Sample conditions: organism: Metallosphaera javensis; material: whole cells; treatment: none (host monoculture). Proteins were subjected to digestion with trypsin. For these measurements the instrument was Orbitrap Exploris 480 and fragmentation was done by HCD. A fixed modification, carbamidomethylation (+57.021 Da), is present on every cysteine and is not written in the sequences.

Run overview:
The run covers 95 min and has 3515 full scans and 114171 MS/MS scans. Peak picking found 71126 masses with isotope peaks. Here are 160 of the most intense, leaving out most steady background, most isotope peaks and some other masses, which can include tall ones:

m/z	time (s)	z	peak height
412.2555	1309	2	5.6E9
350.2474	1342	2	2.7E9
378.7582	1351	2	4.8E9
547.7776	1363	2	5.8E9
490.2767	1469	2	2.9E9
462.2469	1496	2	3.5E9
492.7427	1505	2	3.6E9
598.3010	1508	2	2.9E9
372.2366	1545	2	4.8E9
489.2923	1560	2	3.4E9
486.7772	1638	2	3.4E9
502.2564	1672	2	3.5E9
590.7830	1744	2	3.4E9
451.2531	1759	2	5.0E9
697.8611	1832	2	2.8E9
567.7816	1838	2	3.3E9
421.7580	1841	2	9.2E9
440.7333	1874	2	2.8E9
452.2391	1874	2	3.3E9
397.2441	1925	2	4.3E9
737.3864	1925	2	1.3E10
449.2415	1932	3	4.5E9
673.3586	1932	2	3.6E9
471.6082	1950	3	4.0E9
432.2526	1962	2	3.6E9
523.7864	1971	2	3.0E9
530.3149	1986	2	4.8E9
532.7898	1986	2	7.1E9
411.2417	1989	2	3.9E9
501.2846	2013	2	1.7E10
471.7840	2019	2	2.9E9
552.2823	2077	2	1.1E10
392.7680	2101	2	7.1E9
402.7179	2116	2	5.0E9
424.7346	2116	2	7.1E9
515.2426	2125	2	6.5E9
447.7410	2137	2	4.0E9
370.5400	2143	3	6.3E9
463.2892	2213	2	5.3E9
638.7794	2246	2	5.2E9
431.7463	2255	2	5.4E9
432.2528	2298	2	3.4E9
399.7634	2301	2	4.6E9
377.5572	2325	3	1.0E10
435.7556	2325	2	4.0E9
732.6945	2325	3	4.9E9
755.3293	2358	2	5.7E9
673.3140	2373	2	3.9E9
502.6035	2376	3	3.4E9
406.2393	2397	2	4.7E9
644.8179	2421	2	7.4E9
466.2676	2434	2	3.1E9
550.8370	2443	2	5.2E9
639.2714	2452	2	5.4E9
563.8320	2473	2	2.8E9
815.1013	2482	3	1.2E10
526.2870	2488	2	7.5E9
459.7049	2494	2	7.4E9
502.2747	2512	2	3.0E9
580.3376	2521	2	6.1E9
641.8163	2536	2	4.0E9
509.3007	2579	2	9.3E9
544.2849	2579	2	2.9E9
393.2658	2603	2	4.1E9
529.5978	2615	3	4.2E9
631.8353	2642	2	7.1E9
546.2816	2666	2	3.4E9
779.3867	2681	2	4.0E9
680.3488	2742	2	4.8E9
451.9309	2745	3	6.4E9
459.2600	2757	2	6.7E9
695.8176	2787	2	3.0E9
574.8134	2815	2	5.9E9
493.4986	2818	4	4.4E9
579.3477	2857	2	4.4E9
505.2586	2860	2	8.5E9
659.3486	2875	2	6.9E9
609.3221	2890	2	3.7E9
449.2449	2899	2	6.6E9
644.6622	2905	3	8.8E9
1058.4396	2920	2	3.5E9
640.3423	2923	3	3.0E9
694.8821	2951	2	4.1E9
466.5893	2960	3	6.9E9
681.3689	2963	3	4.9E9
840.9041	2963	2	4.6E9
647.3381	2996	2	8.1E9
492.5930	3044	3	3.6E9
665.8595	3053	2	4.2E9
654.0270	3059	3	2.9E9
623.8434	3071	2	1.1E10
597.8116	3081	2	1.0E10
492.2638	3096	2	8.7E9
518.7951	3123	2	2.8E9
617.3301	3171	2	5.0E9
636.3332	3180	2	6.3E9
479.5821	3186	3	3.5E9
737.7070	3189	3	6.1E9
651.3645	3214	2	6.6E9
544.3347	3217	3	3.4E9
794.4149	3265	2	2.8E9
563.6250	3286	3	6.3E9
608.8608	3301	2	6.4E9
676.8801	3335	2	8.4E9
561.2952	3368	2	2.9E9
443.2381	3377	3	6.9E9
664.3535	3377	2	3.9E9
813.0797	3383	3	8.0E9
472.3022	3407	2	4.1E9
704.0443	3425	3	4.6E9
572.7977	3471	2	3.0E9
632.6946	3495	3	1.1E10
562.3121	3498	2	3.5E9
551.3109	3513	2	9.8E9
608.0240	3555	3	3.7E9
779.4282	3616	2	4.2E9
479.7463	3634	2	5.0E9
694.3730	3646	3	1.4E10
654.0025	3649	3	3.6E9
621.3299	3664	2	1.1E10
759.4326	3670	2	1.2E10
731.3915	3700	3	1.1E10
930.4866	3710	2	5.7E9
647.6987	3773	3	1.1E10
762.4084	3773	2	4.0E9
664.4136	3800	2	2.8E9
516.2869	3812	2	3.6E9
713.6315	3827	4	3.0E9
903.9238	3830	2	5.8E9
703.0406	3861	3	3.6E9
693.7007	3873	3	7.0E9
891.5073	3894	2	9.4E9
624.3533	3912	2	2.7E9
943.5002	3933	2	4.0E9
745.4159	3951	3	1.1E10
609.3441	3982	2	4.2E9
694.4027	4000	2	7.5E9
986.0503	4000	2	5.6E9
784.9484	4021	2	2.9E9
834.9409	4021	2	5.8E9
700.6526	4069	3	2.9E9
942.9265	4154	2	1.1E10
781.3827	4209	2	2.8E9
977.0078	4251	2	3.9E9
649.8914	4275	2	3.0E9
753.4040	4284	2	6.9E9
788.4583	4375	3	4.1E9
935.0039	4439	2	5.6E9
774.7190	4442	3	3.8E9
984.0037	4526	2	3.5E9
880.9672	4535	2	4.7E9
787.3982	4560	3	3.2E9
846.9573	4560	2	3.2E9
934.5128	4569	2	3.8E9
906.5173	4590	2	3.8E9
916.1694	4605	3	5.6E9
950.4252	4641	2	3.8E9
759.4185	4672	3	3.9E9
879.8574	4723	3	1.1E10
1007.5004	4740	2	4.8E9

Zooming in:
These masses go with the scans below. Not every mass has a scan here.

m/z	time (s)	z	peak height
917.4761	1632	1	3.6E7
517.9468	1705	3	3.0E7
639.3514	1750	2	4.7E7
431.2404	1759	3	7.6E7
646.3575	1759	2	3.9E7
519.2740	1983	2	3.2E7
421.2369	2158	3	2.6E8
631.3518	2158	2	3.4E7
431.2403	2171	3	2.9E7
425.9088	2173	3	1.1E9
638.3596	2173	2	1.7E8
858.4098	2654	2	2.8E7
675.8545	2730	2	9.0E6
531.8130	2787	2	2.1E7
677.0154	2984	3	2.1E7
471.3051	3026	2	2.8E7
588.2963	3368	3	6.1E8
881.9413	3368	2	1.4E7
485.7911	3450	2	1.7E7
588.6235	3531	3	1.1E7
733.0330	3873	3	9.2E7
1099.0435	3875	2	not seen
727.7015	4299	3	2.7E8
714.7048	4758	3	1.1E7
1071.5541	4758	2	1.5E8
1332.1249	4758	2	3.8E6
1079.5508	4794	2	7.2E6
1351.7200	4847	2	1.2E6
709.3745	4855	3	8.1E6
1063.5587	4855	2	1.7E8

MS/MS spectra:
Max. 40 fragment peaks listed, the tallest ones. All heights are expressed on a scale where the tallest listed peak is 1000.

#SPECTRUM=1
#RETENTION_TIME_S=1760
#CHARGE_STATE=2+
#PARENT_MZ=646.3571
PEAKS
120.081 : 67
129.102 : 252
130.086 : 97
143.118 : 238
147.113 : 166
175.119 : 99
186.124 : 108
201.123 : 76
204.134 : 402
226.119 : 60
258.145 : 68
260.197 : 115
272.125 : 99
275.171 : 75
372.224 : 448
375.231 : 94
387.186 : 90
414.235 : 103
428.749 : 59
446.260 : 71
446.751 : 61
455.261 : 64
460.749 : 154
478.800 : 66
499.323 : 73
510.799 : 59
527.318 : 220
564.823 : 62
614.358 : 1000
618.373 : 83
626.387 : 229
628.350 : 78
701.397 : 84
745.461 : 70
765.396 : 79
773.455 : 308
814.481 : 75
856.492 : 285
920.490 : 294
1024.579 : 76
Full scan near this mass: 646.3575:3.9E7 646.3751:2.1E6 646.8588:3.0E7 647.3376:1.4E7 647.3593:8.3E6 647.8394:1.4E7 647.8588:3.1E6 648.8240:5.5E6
Peptide candidates:
  VGDK[+14.0157]IVFM[+15.9949]PAGK | 90%
Fragment matches:
- 614.358: parent-CH4SO^2
- 372.224: y4
- 204.134: y2
- 773.455: b7
- 920.490: b8
- 856.492: b8-CH4SO
- 129.102: a2
- 626.387: b6
- 527.318: b5
- 147.113: y1
- 460.749: b8^2
- 186.124: y2-H2O
- 414.235: b4
- 272.125: b3
- 130.086: y1-NH3
- 701.397: y7-CH4SO
- 765.396: y7
- 1024.579: b10-CH4SO
- 814.481: y8-CH4SO
- 275.171: y3
- 499.323: a5
- 745.461: a7
- 258.145: y3-NH3
- 120.081: imm F
- 478.800: y9-CH4SO^2
- 455.261: y5-CH4SO
- 226.119: int PAG
- 510.799: y9^2

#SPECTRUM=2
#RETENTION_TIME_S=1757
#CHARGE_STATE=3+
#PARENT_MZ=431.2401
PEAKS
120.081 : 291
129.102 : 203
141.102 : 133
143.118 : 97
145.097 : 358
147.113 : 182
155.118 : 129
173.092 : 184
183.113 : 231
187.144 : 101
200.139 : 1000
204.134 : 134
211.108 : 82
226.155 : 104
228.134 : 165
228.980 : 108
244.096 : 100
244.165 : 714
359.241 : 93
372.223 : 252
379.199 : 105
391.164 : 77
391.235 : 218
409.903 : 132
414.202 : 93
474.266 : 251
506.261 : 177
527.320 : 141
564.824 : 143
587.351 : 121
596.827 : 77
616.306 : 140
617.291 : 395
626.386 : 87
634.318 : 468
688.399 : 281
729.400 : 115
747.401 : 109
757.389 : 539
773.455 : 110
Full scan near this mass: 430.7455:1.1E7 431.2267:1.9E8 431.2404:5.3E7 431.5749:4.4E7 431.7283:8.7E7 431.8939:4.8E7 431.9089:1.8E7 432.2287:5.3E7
Peptide candidates: no reliable match

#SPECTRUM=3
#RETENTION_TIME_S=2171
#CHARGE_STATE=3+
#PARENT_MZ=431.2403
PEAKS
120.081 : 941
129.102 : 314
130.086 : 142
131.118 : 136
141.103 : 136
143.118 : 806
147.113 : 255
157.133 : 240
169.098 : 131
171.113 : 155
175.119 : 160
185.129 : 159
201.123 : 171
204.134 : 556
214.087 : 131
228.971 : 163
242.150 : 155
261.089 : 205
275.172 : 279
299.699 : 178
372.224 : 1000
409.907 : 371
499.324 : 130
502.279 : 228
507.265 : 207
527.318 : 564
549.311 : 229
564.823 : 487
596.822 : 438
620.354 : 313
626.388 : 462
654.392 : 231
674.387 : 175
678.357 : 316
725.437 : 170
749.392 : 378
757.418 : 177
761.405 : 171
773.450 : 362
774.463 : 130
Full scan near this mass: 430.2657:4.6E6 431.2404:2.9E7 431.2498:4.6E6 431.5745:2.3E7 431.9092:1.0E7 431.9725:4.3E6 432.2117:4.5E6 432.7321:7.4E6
Same neutral mass as scan 1, at another charge, but 7 min later. The peaks in common include scan 1's b5, b6, b7, y1, y2, y3 and y4.
Peptide candidates:
  VGDK[+14.0157]IVFM[+15.9949]PAGK | 50%
  VGD[+14.0157]KIVFM[+15.9949]PAGK | 30%
The peaks do not settle the modification site.
Fragment matches, assuming the first:
- 372.224: y4
- 120.081: imm F
- 527.318: b5
- 204.134: y2
- 564.823: y11-CH4SO^2
- 626.388: b6
- 596.822: y11^2
- 409.907: parent-CH4SO^3
- 773.450: b7
- 129.102: a2
- 275.172: y3
- 147.113: y1
- 502.279: y9-NH3^2
- 507.265: int IVFM[+15.9949]
- 130.086: y1-NH3
- 141.103: int PA-CO
- 169.098: int PA
- 499.324: a5

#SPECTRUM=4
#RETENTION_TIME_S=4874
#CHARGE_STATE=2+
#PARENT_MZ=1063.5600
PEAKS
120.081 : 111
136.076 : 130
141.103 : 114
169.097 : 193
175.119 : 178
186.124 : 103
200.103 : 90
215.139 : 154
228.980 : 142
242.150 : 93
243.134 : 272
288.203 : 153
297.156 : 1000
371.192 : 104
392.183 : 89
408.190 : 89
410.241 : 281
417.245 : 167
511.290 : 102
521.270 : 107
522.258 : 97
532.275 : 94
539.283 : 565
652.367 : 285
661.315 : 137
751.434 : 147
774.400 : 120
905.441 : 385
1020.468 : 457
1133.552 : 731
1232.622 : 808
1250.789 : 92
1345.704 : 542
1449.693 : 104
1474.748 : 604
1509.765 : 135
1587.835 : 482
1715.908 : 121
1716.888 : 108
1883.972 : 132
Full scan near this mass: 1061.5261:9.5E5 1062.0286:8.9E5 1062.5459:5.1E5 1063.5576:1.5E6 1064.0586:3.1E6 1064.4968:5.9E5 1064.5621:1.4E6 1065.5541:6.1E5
Peptide candidates:
  IEPAQLEIVLDMLEDELR | 99%
Fragment matches:
- 297.156: int PAQ
- 1232.622: y10
- 1133.552: y9
- 1474.748: y12
- 539.283: b5
- 1345.704: y11
- 1587.835: y13
- 1020.468: y8
- 905.441: y7
- 652.367: b6
- 410.241: int PAQL
- 243.134: b2
- 169.097: int PA
- 175.119: y1
- 417.245: y3
- 215.139: a2
- 288.203: y2
- 661.315: y5
- 1883.972: y16
- 774.400: y6
- 141.103: int PA-CO
- 521.270: b5-H2O
- 371.192: int QLE
- 511.290: a5
- 522.258: b5-NH3
- 532.275: y4
- 242.150: int QL
- 200.103: int AQ

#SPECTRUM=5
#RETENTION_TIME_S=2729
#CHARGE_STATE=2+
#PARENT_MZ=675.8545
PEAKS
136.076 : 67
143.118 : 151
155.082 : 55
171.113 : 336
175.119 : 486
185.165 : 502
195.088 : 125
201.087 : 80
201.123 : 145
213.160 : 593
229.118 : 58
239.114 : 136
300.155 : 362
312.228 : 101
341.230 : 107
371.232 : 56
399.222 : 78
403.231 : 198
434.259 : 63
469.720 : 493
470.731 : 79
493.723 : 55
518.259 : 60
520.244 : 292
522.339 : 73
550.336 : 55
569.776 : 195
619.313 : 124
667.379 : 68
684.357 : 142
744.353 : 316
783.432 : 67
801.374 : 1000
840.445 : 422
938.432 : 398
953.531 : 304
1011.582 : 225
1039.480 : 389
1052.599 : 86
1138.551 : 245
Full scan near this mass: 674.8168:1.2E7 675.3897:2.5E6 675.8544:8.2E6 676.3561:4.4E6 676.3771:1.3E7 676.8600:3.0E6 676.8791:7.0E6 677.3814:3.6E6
Peptide candidates:
  IVVTHGPEDLDR | 99%
Fragment matches:
- 801.374: y7
- 213.160: b2
- 185.165: a2
- 469.720: y8^2
- 175.119: y1
- 938.432: y8
- 1039.480: y9
- 744.353: y6
- 520.244: y9^2
- 1138.551: y10
- 403.231: y3
- 569.776: y10^2
- 201.123: int VT
- 239.114: int TH
- 195.088: int HG
- 619.313: y11^2
- 312.228: b3
- 522.339: a5
- 518.259: y4
- 229.118: int DL
- 155.082: int GP
- 550.336: b5

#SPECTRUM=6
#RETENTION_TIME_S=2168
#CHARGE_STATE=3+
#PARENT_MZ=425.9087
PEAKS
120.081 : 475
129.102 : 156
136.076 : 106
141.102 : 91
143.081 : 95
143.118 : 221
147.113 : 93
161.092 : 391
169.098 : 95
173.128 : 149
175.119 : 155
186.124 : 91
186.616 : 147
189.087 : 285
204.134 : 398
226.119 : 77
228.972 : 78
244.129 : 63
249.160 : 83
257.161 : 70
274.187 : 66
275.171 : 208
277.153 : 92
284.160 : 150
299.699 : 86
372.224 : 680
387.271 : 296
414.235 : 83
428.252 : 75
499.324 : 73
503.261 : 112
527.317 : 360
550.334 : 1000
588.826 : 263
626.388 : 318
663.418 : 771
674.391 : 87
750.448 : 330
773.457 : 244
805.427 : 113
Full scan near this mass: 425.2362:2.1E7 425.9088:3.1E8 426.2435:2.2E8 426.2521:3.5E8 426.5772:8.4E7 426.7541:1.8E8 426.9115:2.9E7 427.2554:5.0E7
Relative to scan 1, this peptide measures about 16.00 Da lighter. Recurring here: scan 1's b4, b5, b6, b7, y1, y2, y3 and y4.
Peptide candidates:
  VGDK[+14.0157]IVFMPAGK | 55%
  VGD[+14.0157]KIVFMPAGK | 35%
The peaks do not settle the modification site.
Fragment matches, assuming the first:
- 372.224: y4
- 120.081: imm F
- 204.134: y2
- 527.317: b5
- 626.388: b6
- 588.826: y11^2
- 773.457: b7
- 275.171: y3
- 129.102: a2
- 186.616: y4^2
- 503.261: y5
- 169.098: int PA
- 147.113: y1
- 141.102: int PA-CO
- 186.124: y2-H2O
- 414.235: b4
- 226.119: int PAG
- 428.252: int GDK[+14.0157]I
- 499.324: a5
- 257.161: y3-H2O
- 244.129: a3

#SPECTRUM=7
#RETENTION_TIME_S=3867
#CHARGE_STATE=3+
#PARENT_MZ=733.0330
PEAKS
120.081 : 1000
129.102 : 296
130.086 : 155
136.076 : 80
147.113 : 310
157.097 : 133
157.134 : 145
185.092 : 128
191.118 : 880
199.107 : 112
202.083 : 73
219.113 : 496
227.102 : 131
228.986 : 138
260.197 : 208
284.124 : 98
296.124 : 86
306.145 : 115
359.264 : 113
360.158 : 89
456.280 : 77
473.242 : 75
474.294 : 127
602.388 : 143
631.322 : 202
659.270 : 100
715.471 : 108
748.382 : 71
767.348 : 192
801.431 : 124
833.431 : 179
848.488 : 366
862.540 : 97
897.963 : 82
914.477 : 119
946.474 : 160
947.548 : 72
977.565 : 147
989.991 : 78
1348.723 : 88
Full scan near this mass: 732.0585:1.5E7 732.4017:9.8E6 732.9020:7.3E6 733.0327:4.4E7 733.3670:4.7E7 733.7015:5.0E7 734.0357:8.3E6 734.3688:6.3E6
Peptide candidates:
  AFSPEGLM[+15.9949]DQQDFLKDVIK | 99%
Fragment matches:
- 120.081: imm F
- 191.118: a2
- 219.113: b2
- 147.113: y1
- 129.102: y1-H2O
- 260.197: y2
- 631.322: y16^3
- 833.431: y14^2
- 946.474: y16^2
- 130.086: y1-NH3
- 977.565: y8
- 602.388: y5
- 157.097: int SP-CO
- 227.102: int PE
- 185.092: int SP
- 474.294: y4
- 801.431: y14-CH4SO^2
- 914.477: y16-CH4SO^2
- 306.145: b3
- 359.264: y3
- 199.107: int PE-CO
- 715.471: y6
- 659.270: int PEGLM[+15.9949]D
- 284.124: int PEG
- 862.540: y7
- 1348.723: y11
- 897.963: y15^2
- 989.991: y17^2
- 456.280: y4-H2O
- 748.382: y12^2

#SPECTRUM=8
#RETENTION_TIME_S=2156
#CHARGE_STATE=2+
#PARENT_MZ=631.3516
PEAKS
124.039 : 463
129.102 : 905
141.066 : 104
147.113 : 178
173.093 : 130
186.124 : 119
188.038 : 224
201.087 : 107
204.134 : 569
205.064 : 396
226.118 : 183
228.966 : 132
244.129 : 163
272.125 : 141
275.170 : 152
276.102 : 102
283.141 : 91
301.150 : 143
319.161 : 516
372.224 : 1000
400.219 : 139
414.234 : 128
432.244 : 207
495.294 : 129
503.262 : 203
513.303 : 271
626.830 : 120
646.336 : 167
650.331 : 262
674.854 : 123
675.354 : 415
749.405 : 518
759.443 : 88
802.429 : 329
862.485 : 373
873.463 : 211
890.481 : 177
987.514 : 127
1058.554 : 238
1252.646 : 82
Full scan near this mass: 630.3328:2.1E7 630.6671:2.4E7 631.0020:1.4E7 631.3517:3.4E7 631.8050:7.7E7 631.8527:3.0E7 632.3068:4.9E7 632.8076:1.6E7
Compared with scan 1, this peptide measures about 30.01 Da lighter. Recurring here: that scan's b3, y1, y2, y3 and y4. Moved by the same mass: that scan's b8 to 890.481.
Peptide candidates:
  VGDKIVFMPAGK | 99%
Fragment matches:
- 372.224: y4
- 129.102: a2
- 204.134: y2
- 749.405: y7
- 862.485: y8
- 513.303: b5
- 650.331: y6
- 873.463: b8-NH3
- 503.262: y5
- 226.118: int PAG
- 147.113: y1
- 890.481: b8
- 244.129: a3
- 275.170: y3
- 301.150: int GDK
- 272.125: b3
- 400.219: b4
- 495.294: b5-H2O
- 414.234: int GDKI
- 186.124: y2-H2O
- 759.443: b7

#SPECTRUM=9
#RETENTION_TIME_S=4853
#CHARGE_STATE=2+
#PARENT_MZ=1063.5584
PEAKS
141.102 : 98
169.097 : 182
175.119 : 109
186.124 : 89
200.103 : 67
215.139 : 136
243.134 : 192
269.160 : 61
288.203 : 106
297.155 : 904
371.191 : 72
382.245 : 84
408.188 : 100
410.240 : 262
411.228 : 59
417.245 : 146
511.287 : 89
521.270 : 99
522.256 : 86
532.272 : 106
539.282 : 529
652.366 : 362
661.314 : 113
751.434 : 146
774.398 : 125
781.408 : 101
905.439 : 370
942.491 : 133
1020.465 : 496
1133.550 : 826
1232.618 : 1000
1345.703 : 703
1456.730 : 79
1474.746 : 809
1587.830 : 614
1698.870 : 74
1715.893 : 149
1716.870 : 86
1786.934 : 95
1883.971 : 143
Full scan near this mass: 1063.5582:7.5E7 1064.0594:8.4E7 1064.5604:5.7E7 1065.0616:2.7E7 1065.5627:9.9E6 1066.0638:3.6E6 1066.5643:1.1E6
Same precursor as scan 4 and at about the same time. Shared peaks include scan 4's y7, y8, y9, y10, y11, y12, y13 and y16.
Peptide candidates:
  IEPAQLEIVLDMLEDELR | 99%
Fragment matches:
- 1232.618: y10
- 297.155: int PAQ
- 1133.550: y9
- 1474.746: y12
- 1345.703: y11
- 1587.830: y13
- 539.282: b5
- 1020.465: y8
- 905.439: y7
- 652.366: b6
- 410.240: int PAQL
- 243.134: b2
- 169.097: int PA
- 1715.893: y14
- 417.245: y3
- 1883.971: y16
- 215.139: a2
- 942.491: y16^2
- 774.398: y6
- 661.314: y5
- 175.119: y1
- 532.272: y4
- 288.203: y2
- 781.408: b7
- 521.270: b5-H2O
- 141.102: int PA-CO
- 1786.934: y15
- 511.287: a5
- 522.256: b5-NH3
- 1456.730: y12-H2O
- 1698.870: y14-NH3
- 371.191: int QLE
- 200.103: int AQ
- 411.228: b4

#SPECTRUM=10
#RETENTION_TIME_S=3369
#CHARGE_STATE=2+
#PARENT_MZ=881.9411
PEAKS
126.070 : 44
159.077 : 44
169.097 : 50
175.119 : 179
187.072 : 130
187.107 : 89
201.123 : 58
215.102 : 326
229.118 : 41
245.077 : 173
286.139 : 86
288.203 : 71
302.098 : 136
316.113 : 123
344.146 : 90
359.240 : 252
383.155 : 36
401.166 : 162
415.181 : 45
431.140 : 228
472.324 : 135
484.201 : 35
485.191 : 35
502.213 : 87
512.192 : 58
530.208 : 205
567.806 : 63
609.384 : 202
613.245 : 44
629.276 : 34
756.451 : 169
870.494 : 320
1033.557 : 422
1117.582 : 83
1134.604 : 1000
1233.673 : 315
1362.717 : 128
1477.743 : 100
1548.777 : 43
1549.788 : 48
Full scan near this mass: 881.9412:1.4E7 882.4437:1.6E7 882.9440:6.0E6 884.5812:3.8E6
Peptide candidates:
  VDADEVTYNFHIALR | 90%
  VDADEVTYNFHIAIR | 10%
I/L variants: identical fragment masses.
Fragment matches, assuming the first:
- 1134.604: y9
- 1033.557: y8
- 215.102: b2
- 870.494: y7
- 1233.673: y10
- 359.240: y3
- 431.140: int DADE
- 530.208: b5
- 609.384: y5
- 175.119: y1
- 245.077: int DE
- 756.451: y6
- 401.166: b4
- 302.098: int DAD
- 472.324: y4
- 187.072: int DA
- 1362.717: y11
- 316.113: int ADE
- 1477.743: y12
- 344.146: int DEV
- 187.107: a2
- 502.213: a5
- 286.139: b3
- 1117.582: y9-NH3
- 288.203: y2
- 567.806: y9^2
- 201.123: int VT
- 1549.788: y13 M+1
- 415.181: int ADEV
- 159.077: int DA-CO
- 1548.777: y13
- 229.118: int EV
- 383.155: b4-H2O
- 629.276: b6

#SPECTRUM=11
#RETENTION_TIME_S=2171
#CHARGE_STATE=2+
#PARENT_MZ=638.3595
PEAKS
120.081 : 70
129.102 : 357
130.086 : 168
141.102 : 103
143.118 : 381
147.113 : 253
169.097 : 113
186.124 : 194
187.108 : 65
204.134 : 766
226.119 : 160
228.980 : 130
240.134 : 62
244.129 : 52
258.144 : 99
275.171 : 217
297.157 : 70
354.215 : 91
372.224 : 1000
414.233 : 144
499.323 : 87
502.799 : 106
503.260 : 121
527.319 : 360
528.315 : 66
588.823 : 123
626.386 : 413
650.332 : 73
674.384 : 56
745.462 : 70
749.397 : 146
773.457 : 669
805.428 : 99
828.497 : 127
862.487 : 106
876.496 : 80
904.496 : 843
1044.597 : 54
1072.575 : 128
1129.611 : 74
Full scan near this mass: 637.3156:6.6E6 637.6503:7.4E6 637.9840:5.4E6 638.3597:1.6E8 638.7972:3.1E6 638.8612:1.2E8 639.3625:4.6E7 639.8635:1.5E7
Peptide candidates: none found

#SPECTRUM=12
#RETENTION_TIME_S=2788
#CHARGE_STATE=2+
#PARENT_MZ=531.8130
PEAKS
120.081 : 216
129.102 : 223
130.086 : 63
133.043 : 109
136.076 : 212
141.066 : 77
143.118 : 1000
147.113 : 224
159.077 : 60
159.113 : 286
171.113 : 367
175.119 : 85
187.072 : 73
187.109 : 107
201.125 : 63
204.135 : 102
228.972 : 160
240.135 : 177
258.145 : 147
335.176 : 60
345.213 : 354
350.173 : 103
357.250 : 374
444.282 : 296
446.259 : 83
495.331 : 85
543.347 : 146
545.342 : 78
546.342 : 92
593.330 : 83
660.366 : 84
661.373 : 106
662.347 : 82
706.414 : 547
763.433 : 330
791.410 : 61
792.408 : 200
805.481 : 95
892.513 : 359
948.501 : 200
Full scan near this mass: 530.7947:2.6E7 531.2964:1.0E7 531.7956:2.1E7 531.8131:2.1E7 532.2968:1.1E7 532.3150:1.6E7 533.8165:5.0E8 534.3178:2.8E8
Peptide candidates:
  GISVYVSPLK | 99%
Fragment matches:
- 143.118: a2
- 706.414: y6
- 357.250: y3
- 171.113: b2
- 892.513: y8
- 444.282: y4
- 159.113: int SV-CO
- 147.113: y1
- 129.102: y1-H2O
- 136.076: imm Y
- 240.135: b3-H2O
- 258.145: b3
- 543.347: y5
- 187.109: int SV
- 350.173: int SVY
- 805.481: y7
- 201.125: int IS
- 130.086: y1-NH3

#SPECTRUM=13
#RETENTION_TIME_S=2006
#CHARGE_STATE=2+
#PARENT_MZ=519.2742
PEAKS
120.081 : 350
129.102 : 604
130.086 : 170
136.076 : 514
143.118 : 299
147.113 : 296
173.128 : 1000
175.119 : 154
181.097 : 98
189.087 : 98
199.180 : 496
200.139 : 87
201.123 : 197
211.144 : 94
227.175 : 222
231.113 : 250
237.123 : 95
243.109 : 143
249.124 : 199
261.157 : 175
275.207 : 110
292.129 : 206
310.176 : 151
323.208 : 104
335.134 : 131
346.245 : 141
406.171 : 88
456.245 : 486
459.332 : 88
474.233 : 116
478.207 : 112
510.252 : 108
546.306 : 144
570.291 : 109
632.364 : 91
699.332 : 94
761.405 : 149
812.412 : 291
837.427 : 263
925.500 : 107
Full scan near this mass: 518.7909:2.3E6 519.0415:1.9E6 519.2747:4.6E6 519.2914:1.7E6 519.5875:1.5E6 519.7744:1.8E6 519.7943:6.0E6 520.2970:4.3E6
Peptide candidates:
  TVYQWVNK | 95%
Fragment matches:
- 173.128: a2
- 129.102: y1-H2O
- 136.076: imm Y
- 147.113: y1
- 837.427: y6
- 201.123: b2
- 261.157: y2
- 130.086: y1-NH3
- 546.306: y4
- 474.233: b4-H2O
- 478.207: int YQW

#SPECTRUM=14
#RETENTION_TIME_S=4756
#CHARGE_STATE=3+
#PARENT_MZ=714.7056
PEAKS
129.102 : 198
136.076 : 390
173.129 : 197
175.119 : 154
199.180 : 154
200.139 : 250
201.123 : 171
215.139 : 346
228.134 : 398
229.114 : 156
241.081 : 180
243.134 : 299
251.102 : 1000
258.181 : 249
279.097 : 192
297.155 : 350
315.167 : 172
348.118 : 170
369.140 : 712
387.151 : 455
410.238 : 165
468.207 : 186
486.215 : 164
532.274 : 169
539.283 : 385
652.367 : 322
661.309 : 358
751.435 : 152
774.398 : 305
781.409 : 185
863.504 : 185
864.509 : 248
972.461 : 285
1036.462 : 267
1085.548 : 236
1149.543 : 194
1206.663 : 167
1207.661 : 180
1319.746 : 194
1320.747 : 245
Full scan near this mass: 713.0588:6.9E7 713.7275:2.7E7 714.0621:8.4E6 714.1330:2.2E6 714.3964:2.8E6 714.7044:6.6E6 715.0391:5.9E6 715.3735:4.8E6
Relative to scan 4, this peptide measures about 15.99 Da heavier. Recurring here: scan 4's b2, b5, b6, y1, y4, y5 and y6. Moved by the same mass: scan 4's y8 to 1036.462, y9 to 1149.543.
Peptide candidates:
  IEPAQLEIVLDM[+15.9949]LEDELR | 99%
Fragment matches:
- 539.283: b5
- 661.309: y5
- 297.155: int PAQ
- 215.139: a2
- 652.367: b6
- 774.398: y6
- 243.134: b2
- 972.461: y8-CH4SO
- 1036.462: y8
- 1085.548: y9-CH4SO
- 1149.543: y9
- 781.409: b7
- 532.274: y4
- 410.238: int PAQL
- 175.119: y1

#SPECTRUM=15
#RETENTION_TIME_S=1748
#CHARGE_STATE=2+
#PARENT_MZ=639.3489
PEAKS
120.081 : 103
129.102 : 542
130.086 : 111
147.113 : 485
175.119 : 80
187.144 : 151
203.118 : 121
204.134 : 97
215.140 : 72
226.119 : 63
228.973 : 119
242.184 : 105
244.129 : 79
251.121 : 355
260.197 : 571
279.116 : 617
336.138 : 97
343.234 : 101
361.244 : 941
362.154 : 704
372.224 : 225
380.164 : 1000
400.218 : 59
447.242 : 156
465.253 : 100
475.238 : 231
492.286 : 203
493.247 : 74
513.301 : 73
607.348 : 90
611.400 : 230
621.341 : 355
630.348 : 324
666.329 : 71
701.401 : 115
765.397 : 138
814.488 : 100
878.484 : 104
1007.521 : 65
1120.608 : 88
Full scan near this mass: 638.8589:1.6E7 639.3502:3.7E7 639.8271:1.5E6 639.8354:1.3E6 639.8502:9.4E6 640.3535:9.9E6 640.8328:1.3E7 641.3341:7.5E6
Relative to scan 1, the neutral mass is about 14.02 Da lighter. Shared peaks include scan 1's y1, y2, y4 and y7. Shifted by that mass: that scan's b4 to 400.218, b5 to 513.301.
Peptide candidates:
  VGDKIVFM[+15.9949]PAGK | 99%
Fragment matches:
- 129.102: a2
- 147.113: y1
- 630.348: parent-H2O^2
- 372.224: y4
- 765.397: y7
- 701.401: y7-CH4SO
- 130.086: y1-NH3
- 878.484: y8
- 120.081: imm F
- 814.488: y8-CH4SO
- 204.134: y2
- 607.348: parent-CH4SO^2
- 244.129: a3
- 513.301: b5
- 666.329: y6
- 226.119: int PAG
- 400.218: b4

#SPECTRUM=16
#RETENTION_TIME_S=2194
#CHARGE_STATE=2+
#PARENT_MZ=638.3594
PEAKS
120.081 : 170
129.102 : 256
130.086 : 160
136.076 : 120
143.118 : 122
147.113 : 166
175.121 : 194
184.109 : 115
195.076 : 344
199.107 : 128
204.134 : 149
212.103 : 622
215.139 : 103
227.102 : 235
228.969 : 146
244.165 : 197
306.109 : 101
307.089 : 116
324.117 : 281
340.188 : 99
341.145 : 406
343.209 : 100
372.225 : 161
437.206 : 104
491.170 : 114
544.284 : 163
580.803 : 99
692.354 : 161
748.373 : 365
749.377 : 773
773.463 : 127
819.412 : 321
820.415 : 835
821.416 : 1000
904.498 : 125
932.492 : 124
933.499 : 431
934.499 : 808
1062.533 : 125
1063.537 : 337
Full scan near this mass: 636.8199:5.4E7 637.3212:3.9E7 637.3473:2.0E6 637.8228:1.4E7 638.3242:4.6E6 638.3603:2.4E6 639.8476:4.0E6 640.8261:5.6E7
Peptide candidates: no peptide assigned

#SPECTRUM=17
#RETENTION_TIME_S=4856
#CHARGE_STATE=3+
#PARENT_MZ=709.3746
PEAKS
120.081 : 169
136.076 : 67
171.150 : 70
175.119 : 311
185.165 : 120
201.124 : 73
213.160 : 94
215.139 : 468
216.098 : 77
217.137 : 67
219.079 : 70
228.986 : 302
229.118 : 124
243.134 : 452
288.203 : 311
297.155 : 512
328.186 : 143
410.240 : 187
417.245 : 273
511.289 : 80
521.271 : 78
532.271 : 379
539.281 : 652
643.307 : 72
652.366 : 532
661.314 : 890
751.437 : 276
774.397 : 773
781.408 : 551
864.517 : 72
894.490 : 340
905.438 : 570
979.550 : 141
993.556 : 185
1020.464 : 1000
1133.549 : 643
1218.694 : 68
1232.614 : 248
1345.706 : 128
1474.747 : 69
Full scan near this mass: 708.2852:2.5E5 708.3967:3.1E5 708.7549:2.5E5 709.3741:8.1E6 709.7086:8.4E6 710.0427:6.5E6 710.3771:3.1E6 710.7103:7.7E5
The same neutral mass as scan 9, at another charge and at about the same time. The peaks in common include scan 9's y5, y6, y7, y8, y9, y10, y11 and y12.
Peptide candidates:
  IEPAQLEIVLDMLEDELR | 99%
Fragment matches:
- 1020.464: y8
- 661.314: y5
- 774.397: y6
- 539.281: b5
- 1133.549: y9
- 905.438: y7
- 781.408: b7
- 652.366: b6
- 297.155: int PAQ
- 215.139: a2
- 243.134: b2
- 532.271: y4
- 894.490: b8
- 175.119: y1
- 288.203: y2
- 417.245: y3
- 1232.614: y10
- 410.240: int PAQL
- 993.556: b9
- 328.186: int VLD
- 1345.706: y11
- 229.118: int LD
- 185.165: int IV-CO
- 213.160: int IV
- 511.289: a5
- 521.271: b5-H2O
- 201.124: int LD-CO
- 643.307: y5-H2O
- 1474.747: y12

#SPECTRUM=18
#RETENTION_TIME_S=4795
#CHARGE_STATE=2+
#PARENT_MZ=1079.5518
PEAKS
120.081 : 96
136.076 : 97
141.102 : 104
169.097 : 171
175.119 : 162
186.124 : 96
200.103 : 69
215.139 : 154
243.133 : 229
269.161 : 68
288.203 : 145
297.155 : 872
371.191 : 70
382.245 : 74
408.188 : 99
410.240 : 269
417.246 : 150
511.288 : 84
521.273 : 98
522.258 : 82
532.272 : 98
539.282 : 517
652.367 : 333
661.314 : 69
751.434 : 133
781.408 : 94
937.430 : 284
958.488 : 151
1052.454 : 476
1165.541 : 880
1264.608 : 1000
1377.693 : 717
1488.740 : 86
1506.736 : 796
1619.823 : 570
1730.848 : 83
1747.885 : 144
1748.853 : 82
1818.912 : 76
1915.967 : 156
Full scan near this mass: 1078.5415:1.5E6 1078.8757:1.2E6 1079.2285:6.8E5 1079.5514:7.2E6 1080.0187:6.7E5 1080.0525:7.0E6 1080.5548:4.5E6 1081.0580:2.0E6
Relative to scan 4, this peptide measures about 31.98 Da heavier. The peaks in common include that scan's b2, b5, b6, y1, y2, y3, y4 and y5. Moved by the same mass: scan 4's y7 to 937.430, y8 to 1052.454, y9 to 1165.541, y10 to 1264.608, y11 to 1377.693.
Peptide candidates:
  IEPAQLEIVLDM[+31.9898]LEDELR | 90%
Fragment matches:
- 1264.608: y10
- 1165.541: y9
- 297.155: int PAQ
- 1506.736: y12
- 1377.693: y11
- 1619.823: y13
- 539.282: b5
- 1052.454: y8
- 652.367: b6
- 937.430: y7
- 410.240: int PAQL
- 243.133: b2
- 169.097: int PA
- 175.119: y1
- 1915.967: y16
- 215.139: a2
- 958.488: y16^2
- 417.246: y3
- 288.203: y2
- 1747.885: y14
- 141.102: int PA-CO
- 532.272: y4
- 521.273: b5-H2O
- 781.408: b7
- 511.288: a5
- 1730.848: y14-NH3
- 522.258: b5-NH3
- 1818.912: y15
- 371.191: int QLE
- 661.314: y5
- 200.103: int AQ

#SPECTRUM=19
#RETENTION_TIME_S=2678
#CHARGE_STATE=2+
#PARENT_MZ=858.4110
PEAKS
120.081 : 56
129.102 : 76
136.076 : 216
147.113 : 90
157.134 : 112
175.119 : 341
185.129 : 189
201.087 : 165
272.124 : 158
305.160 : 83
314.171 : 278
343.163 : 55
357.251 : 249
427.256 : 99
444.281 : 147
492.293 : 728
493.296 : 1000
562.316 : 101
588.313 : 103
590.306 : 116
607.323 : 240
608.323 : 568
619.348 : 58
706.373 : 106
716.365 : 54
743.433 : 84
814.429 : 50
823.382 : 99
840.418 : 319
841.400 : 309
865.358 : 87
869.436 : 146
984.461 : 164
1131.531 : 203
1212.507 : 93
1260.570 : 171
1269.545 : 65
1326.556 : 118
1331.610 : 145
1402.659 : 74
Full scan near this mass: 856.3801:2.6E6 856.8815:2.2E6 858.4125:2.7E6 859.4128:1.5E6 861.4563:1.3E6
Peptide candidates:
  IAEAAEFDYSGSQSLK | 99%
Fragment matches:
- 314.171: b3
- 136.076: imm Y
- 1131.531: y10
- 185.129: b2
- 1260.570: y11
- 984.461: y9
- 272.124: int AEA
- 869.436: y8
- 1331.610: y12
- 157.134: a2
- 706.373: y7
- 562.316: y5
- 147.113: y1
- 129.102: y1-H2O
- 1402.659: y13
- 619.348: y6
- 120.081: imm F
- 343.163: int AEAA

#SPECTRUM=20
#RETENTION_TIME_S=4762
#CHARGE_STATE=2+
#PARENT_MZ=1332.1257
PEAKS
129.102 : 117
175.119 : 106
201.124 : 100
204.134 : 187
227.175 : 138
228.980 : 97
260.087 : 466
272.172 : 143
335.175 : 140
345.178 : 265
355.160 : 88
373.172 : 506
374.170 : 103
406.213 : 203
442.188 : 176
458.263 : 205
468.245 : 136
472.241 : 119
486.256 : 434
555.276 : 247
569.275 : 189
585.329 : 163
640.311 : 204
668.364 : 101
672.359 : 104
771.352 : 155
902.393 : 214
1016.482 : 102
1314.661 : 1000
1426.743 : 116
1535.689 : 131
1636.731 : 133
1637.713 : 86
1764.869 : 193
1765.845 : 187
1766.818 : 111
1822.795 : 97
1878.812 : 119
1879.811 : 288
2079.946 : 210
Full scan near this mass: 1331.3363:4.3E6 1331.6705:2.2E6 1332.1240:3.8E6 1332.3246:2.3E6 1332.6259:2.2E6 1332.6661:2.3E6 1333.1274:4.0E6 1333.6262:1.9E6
Peptide candidates:
  SGDILVSLGGETGTMTEIMMAYAMGK | 99%
Fragment matches:
- 373.172: b4
- 260.087: b3
- 486.256: b5
- 345.178: a4
- 902.393: y8
- 458.263: a5
- 640.311: y6
- 406.213: y4
- 569.275: y5
- 204.134: y2
- 585.329: b6
- 771.352: y7
- 335.175: y3
- 227.175: int IL
- 468.245: b5-H2O
- 1878.812: y18
- 129.102: y1-H2O
- 672.359: b7
- 201.124: int SL
- 355.160: b4-H2O

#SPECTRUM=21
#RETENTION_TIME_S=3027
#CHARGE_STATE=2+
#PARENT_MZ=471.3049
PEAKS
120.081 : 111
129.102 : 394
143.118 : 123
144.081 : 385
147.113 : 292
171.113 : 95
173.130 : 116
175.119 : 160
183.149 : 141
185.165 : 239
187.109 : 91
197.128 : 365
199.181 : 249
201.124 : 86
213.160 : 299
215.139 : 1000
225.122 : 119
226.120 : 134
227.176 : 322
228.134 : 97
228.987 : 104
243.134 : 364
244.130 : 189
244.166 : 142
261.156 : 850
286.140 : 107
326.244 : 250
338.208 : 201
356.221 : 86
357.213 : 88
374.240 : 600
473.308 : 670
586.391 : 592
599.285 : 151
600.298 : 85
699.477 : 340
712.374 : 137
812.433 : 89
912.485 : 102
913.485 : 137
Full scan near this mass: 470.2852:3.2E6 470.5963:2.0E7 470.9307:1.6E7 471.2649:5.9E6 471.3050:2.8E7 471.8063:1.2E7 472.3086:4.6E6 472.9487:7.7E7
Peptide candidates:
  ELLLVINK | 99%
Fragment matches:
- 215.139: a2
- 261.156: y2
- 473.308: y4
- 374.240: y3
- 586.391: y5
- 129.102: y1-H2O
- 243.134: b2
- 699.477: y6
- 227.176: int LL
- 213.160: int LV
- 147.113: y1
- 326.244: int LLV
- 199.181: int LL-CO
- 185.165: int LV-CO
- 338.208: b3-H2O
- 244.130: y2-NH3
- 225.122: b2-H2O
- 228.134: int IN
- 357.213: y3-NH3
- 356.221: b3

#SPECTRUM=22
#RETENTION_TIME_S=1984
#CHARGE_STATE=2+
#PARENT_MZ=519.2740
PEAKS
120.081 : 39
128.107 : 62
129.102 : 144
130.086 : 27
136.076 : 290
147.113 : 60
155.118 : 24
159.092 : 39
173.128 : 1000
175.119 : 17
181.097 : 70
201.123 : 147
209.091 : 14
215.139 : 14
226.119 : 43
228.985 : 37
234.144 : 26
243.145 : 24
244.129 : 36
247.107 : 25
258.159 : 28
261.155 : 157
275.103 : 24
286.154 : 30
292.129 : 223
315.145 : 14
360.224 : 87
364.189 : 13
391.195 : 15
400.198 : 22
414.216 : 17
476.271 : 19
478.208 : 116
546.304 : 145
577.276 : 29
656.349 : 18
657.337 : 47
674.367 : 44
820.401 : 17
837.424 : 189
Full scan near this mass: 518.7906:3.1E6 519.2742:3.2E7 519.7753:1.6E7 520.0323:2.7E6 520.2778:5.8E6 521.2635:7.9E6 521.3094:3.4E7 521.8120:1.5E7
The same precursor as scan 13 and at about the same time. The peaks in common include that scan's b2, y1, y2, y4 and y6.
Peptide candidates:
  TVYQWVNK | 99%
Fragment matches:
- 173.128: a2
- 136.076: imm Y
- 292.129: int YQ
- 837.424: y6
- 261.155: y2
- 201.123: b2
- 546.304: y4
- 129.102: y1-H2O
- 478.208: int YQW
- 360.224: y3
- 147.113: y1
- 657.337: y5-NH3
- 674.367: y5
- 159.092: imm W
- 244.129: y2-NH3
- 286.154: int WV
- 577.276: int VYQW
- 258.159: int WV-CO
- 130.086: y1-NH3
- 243.145: y2-H2O
- 400.198: int WVN
- 820.401: y6-NH3
- 414.216: int QWV
- 391.195: int VYQ
- 315.145: int QW
- 364.189: b3

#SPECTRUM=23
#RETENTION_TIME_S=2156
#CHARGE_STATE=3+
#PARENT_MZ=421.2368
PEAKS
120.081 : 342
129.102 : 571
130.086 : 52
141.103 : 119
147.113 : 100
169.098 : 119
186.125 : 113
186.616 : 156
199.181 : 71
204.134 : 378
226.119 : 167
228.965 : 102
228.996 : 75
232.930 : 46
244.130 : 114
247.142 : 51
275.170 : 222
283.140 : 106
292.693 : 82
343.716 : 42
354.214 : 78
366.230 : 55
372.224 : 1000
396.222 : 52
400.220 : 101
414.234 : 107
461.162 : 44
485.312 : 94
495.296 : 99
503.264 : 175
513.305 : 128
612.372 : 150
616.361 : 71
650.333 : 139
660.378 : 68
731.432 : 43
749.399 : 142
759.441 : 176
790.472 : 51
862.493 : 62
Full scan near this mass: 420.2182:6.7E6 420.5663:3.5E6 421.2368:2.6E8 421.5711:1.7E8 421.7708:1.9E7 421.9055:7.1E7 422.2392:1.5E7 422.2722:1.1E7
The same neutral mass as scan 8, at another charge and at about the same time. Shared peaks include that scan's y1, y2, y3, y4, y5, y6, y7 and y8.
Peptide candidates:
  VGDKIVFMPAGK | 99%
Fragment matches:
- 372.224: y4
- 129.102: a2
- 204.134: y2
- 120.081: imm F
- 275.170: y3
- 759.441: b7
- 503.264: y5
- 226.119: int PAG
- 186.616: y4^2
- 612.372: b6
- 749.399: y7
- 650.333: y6
- 513.305: b5
- 141.103: int PA-CO
- 169.098: int PA
- 244.130: a3
- 186.125: y2-H2O
- 414.234: int GDKI
- 400.220: b4
- 147.113: y1
- 495.296: b5-H2O
- 485.312: a5
- 354.214: y4-H2O
- 862.493: y8
- 130.086: y1-NH3
- 247.142: int VF

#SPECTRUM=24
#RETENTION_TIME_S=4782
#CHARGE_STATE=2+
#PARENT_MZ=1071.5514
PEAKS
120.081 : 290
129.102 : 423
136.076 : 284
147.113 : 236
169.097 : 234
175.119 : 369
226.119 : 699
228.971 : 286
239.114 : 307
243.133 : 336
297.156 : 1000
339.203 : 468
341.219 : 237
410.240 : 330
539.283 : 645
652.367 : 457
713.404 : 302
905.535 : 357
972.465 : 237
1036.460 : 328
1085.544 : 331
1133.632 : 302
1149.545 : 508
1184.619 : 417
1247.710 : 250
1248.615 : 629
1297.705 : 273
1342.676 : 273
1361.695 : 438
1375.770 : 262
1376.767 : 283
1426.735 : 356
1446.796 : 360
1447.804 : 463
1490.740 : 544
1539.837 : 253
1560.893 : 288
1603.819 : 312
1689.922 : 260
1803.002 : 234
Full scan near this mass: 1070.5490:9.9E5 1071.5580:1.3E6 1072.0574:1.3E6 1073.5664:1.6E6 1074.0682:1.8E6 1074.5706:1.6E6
Same neutral mass as scan 14, in a different charge state and at about the same time. The peaks in common include scan 14's b2, b5, b6, y1, y8 and y9.
Peptide candidates:
  IEPAQLEIVLDM[+15.9949]LEDELR | 90%
Fragment matches:
- 297.156: int PAQ
- 539.283: b5
- 1248.615: y10
- 1490.740: y12
- 1149.545: y9
- 652.367: b6
- 1361.695: y11
- 1184.619: y10-CH4SO
- 175.119: y1
- 1426.735: y12-CH4SO
- 243.133: b2
- 1085.544: y9-CH4SO
- 410.240: int PAQL
- 1036.460: y8
- 1603.819: y13
- 1297.705: y11-CH4SO
- 972.465: y8-CH4SO

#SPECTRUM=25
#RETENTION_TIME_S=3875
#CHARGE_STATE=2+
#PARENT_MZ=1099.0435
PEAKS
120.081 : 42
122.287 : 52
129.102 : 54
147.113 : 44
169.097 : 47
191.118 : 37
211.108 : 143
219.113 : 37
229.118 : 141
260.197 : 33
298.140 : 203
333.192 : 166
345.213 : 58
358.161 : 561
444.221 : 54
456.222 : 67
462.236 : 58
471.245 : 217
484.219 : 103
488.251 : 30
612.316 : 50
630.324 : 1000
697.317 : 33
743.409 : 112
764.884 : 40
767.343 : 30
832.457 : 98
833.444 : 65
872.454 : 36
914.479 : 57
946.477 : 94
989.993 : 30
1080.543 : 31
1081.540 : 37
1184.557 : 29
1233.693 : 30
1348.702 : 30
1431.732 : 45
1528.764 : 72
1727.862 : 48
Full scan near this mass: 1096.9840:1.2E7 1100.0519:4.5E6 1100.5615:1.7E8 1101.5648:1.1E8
Same neutral mass as scan 7, at another charge and at about the same time. Shared peaks include scan 7's b2, y1, y2, y11, y16^2 and y17^2.
Peptide candidates:
  AFSPEGLM[+15.9949]DQQDFLKDVIK | 90%
Fragment matches:
- 946.477: y16^2
- 914.479: y16-CH4SO^2
- 129.102: y1-H2O
- 147.113: y1
- 120.081: imm F
- 191.118: a2
- 219.113: b2
- 260.197: y2
- 1348.702: y11
- 989.993: y17^2
- 1233.693: y10

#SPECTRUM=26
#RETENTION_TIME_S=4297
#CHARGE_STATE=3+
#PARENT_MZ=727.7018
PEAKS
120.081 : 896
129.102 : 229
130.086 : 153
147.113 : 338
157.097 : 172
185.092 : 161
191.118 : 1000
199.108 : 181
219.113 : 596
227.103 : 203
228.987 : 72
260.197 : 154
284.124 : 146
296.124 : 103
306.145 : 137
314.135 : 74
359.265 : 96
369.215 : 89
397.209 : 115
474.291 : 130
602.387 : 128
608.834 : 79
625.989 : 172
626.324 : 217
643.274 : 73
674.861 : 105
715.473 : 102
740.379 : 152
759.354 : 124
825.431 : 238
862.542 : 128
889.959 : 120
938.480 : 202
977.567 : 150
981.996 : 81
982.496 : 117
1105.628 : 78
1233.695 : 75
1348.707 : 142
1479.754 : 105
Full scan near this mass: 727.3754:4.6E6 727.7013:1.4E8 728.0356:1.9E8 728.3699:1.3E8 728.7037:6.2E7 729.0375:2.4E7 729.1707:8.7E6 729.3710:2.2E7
Compared with scan 25, the neutral mass is about 15.99 Da lighter. Recurring here: scan 25's b2, y1, y2, y10 and y11. Shifted by that mass, divided by the ion's charge: that scan's y16^2 to 938.480, y17^2 to 981.996.
Peptide candidates:
  AFSPEGLMDQQDFLKDVIK | 99%
Fragment matches:
- 191.118: a2
- 120.081: imm F
- 219.113: b2
- 147.113: y1
- 825.431: y14^2
- 129.102: y1-H2O
- 626.324: y16^3 M+1
- 227.103: int PE
- 938.480: y16^2
- 199.108: int PE-CO
- 157.097: int SP-CO
- 625.989: y16^3
- 185.092: int SP
- 260.197: y2
- 130.086: y1-NH3
- 740.379: y12^2
- 977.567: y8
- 284.124: int PEG
- 1348.707: y11
- 306.145: b3
- 474.291: y4
- 602.387: y5
- 862.542: y7
- 889.959: y15^2
- 982.496: y17^2 M+1
- 397.209: int PEGL
- 674.861: y11^2
- 1479.754: y12
- 296.124: int SPE-H2O
- 715.473: y6
- 359.265: y3
- 981.996: y17^2
- 608.834: y10-NH3^2
- 1105.628: y9
- 1233.695: y10
- 314.135: int SPE
- 643.274: int PEGLMD

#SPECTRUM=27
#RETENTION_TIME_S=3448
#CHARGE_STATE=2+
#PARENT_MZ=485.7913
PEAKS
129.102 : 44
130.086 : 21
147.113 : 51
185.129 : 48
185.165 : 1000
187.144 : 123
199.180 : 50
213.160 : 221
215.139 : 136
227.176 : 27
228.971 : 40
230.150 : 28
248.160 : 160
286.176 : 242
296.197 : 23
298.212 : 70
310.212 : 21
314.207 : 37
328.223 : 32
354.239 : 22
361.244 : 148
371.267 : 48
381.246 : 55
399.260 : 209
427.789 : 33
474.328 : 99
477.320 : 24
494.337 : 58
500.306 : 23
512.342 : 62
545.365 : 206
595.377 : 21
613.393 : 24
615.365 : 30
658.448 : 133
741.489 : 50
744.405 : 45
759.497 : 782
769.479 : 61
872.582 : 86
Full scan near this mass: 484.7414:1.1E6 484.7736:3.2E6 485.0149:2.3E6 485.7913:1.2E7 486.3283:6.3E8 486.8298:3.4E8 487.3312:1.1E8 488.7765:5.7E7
Peptide candidates:
  LLELVMPR | 90%
Fragment matches:
- 199.180: a2
- 744.405: y6
- 328.223: a3
- 615.365: y5
- 227.176: b2

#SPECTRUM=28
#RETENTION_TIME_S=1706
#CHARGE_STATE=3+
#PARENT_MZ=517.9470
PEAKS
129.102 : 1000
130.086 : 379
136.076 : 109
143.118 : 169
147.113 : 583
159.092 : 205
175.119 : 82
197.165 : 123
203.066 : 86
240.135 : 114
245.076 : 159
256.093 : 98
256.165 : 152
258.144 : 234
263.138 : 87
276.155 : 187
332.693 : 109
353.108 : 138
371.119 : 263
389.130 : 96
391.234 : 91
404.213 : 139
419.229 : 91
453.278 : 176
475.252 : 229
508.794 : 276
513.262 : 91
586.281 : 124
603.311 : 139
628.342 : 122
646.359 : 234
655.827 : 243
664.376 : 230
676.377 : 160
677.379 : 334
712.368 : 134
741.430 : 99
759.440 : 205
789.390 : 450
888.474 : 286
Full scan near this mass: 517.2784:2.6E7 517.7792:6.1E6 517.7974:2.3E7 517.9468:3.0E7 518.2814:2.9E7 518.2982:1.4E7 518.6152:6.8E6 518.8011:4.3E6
Peptide candidates:
  KLLGDHVWQAGAEK | 99%
Fragment matches:
- 129.102: y1-H2O
- 147.113: y1
- 789.390: y7
- 130.086: y1-NH3
- 655.827: y12^2
- 646.359: b6-H2O
- 258.144: y2-H2O
- 664.376: b6
- 475.252: y5
- 159.092: imm W
- 276.155: y2
- 404.213: y4
- 603.311: y6
- 712.368: y13^2
- 586.281: y6-NH3
- 332.693: b6^2
- 513.262: y9^2

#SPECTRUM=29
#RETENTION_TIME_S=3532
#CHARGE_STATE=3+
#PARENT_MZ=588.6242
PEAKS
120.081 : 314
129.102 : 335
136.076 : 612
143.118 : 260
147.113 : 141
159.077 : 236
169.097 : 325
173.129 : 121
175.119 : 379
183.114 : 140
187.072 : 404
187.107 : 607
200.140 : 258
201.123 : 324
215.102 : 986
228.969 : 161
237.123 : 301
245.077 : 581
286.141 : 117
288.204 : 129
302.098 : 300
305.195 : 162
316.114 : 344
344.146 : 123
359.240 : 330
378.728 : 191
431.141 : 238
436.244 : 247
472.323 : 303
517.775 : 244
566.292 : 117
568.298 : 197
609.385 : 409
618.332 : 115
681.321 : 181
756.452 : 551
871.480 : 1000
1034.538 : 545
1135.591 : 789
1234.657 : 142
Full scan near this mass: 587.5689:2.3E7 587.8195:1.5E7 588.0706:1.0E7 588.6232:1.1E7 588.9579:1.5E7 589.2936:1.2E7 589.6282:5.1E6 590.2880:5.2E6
Relative to scan 10, the neutral mass is about 0.98 Da heavier. The peaks in common include scan 10's b2, b3, y1, y2, y3, y4, y5 and y6. Moved by the same mass, divided by the ion's charge: that scan's y7 to 871.480, y8 to 1034.538, y9 to 1135.591, y9^2 to 568.298, y10 to 1234.657.
Peptide candidates:
  VDADEVTYN[+0.9840]FHIALR | 80%
  VDADEVTYN[+0.9840]FHIAIR | 15%
I/L variants: identical fragment masses.
Fragment matches, assuming the first:
- 871.480: y7
- 215.102: b2
- 1135.591: y9
- 136.076: imm Y
- 187.107: a2
- 245.077: int DE
- 756.452: y6
- 1034.538: y8
- 609.385: y5
- 187.072: int DA
- 175.119: y1
- 316.114: int ADE
- 359.240: y3
- 201.123: int VT
- 120.081: imm F
- 472.323: y4
- 302.098: int DAD
- 436.244: y7^2
- 517.775: y8^2
- 431.141: int DADE
- 159.077: int DA-CO
- 568.298: y9^2
- 378.728: y6^2
- 305.195: y5^2
- 1234.657: y10
- 183.114: int VT-H2O
- 288.204: y2
- 344.146: int DEV
- 173.129: int VT-CO
- 286.141: b3

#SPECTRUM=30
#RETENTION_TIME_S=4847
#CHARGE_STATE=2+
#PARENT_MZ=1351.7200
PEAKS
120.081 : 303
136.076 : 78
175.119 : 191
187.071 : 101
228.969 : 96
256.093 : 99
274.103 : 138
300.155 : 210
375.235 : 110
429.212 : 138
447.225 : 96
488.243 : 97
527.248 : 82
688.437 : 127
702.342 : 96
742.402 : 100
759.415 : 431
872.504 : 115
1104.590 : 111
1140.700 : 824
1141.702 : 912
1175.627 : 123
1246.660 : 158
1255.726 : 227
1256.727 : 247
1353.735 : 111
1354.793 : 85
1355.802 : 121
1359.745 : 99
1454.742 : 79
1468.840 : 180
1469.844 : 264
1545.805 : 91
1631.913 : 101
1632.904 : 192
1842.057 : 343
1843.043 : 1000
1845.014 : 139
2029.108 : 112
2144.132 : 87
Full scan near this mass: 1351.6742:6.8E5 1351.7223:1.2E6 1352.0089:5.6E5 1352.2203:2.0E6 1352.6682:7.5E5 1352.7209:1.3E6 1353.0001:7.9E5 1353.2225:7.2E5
Peptide candidates:
  EGLFLDGEPLYNVDPELLSLLSLR | 99%
Fragment matches:
- 1141.702: y10 M+1
- 1140.700: y10
- 120.081: imm F
- 1469.844: y13 M+1
- 1256.727: y11 M+1
- 1255.726: y11
- 300.155: b3
- 1632.904: y14 M+1
- 175.119: y1
- 1468.840: y13
- 429.212: b4-H2O
- 688.437: y6
- 1355.802: y12 M+1
- 375.235: y3
- 1631.913: y14
- 187.071: b2
- 447.225: b4
- 702.342: int PLYNVD
- 1354.793: y12
- 136.076: imm Y

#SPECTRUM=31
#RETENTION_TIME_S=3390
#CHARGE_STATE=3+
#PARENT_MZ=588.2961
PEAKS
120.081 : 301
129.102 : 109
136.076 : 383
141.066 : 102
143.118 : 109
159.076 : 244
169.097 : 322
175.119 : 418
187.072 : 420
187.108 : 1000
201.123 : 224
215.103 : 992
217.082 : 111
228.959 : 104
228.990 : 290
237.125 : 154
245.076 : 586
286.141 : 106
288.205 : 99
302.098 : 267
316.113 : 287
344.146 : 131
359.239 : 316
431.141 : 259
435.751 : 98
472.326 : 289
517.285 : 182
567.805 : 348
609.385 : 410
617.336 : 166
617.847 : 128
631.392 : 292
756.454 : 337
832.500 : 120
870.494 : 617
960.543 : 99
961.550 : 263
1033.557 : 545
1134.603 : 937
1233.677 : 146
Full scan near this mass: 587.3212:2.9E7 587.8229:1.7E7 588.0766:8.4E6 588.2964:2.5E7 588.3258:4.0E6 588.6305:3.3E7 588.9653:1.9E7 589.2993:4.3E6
Same neutral mass as scan 10, in a different charge state and at about the same time. Shared peaks include scan 10's y4, y5, y6, y7, y8, y9, y9^2 and y10.
Peptide candidates:
  VDADEVTYNFHIALR | 90%
  VDADEVTYNFHIAIR | 10%
I/L variants: identical fragment masses.
Fragment matches, assuming the first:
- 187.108: a2
- 215.103: b2
- 1134.603: y9
- 870.494: y7
- 245.076: int DE
- 1033.557: y8
- 187.072: int DA
- 175.119: y1
- 609.385: y5
- 136.076: imm Y
- 567.805: y9^2
- 756.454: y6
- 359.239: y3
- 120.081: imm F
- 472.326: y4
- 316.113: int ADE
- 302.098: int DAD
- 431.141: int DADE
- 159.076: int DA-CO
- 201.123: int VT
- 517.285: y8^2
- 617.336: y10^2
- 1233.677: y10
- 344.146: int DEV
- 217.082: int DE-CO
- 286.141: b3
- 288.205: y2
- 435.751: y7^2

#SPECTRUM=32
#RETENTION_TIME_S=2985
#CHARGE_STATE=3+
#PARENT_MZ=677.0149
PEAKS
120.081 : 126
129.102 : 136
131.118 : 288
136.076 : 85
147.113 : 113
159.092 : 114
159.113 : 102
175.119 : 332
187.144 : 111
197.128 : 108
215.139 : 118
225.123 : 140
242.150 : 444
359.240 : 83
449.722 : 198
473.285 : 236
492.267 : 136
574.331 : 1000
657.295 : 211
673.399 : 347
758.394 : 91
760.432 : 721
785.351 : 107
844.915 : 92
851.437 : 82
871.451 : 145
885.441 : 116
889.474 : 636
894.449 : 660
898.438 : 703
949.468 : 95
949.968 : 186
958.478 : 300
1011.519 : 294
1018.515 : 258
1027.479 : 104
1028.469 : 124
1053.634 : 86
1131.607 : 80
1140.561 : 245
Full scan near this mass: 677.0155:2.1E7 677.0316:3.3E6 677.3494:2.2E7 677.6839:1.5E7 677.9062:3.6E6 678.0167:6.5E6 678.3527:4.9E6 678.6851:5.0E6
Peptide candidates:
  DVPLCVVDEIEESPRLR selected as M+3 | 30%
Fragment matches:
- 898.438: b8
- 175.119: y1
- 1140.561: b10
- 1027.479: b9

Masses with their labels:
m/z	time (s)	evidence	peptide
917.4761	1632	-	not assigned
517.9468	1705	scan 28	KLLGDHVWQAGAEK
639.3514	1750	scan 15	VGDKIVFM[+15.9949]PAGK
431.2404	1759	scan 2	not assigned
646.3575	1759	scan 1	VGDK[+14.0157]IVFM[+15.9949]PAGK
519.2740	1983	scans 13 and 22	TVYQWVNK
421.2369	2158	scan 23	VGDKIVFMPAGK
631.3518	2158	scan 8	VGDKIVFMPAGK
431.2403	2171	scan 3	VGDK[+14.0157]IVFM[+15.9949]PAGK (site uncertain)
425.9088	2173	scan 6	VGDK[+14.0157]IVFMPAGK (site uncertain)
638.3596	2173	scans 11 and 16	not assigned
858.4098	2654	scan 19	IAEAAEFDYSGSQSLK
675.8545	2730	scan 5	IVVTHGPEDLDR
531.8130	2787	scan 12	GISVYVSPLK
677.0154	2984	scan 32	DVPLCVVDEIEESPRLR selected as M+3 (only a guess)
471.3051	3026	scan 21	ELLLVINK
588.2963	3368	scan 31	VDADEVTYNFHIALR
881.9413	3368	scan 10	VDADEVTYNFHIALR
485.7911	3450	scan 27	LLELVMPR
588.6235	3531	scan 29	VDADEVTYN[+0.9840]FHIALR (I or L uncertain)
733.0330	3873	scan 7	AFSPEGLM[+15.9949]DQQDFLKDVIK
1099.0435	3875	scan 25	AFSPEGLM[+15.9949]DQQDFLKDVIK
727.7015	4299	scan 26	AFSPEGLMDQQDFLKDVIK
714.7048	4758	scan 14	IEPAQLEIVLDM[+15.9949]LEDELR
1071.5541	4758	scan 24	IEPAQLEIVLDM[+15.9949]LEDELR
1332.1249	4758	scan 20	SGDILVSLGGETGTMTEIMMAYAMGK
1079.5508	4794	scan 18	IEPAQLEIVLDM[+31.9898]LEDELR
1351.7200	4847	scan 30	EGLFLDGEPLYNVDPELLSLLSLR
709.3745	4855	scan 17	IEPAQLEIVLDMLEDELR
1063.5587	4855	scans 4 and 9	IEPAQLEIVLDMLEDELR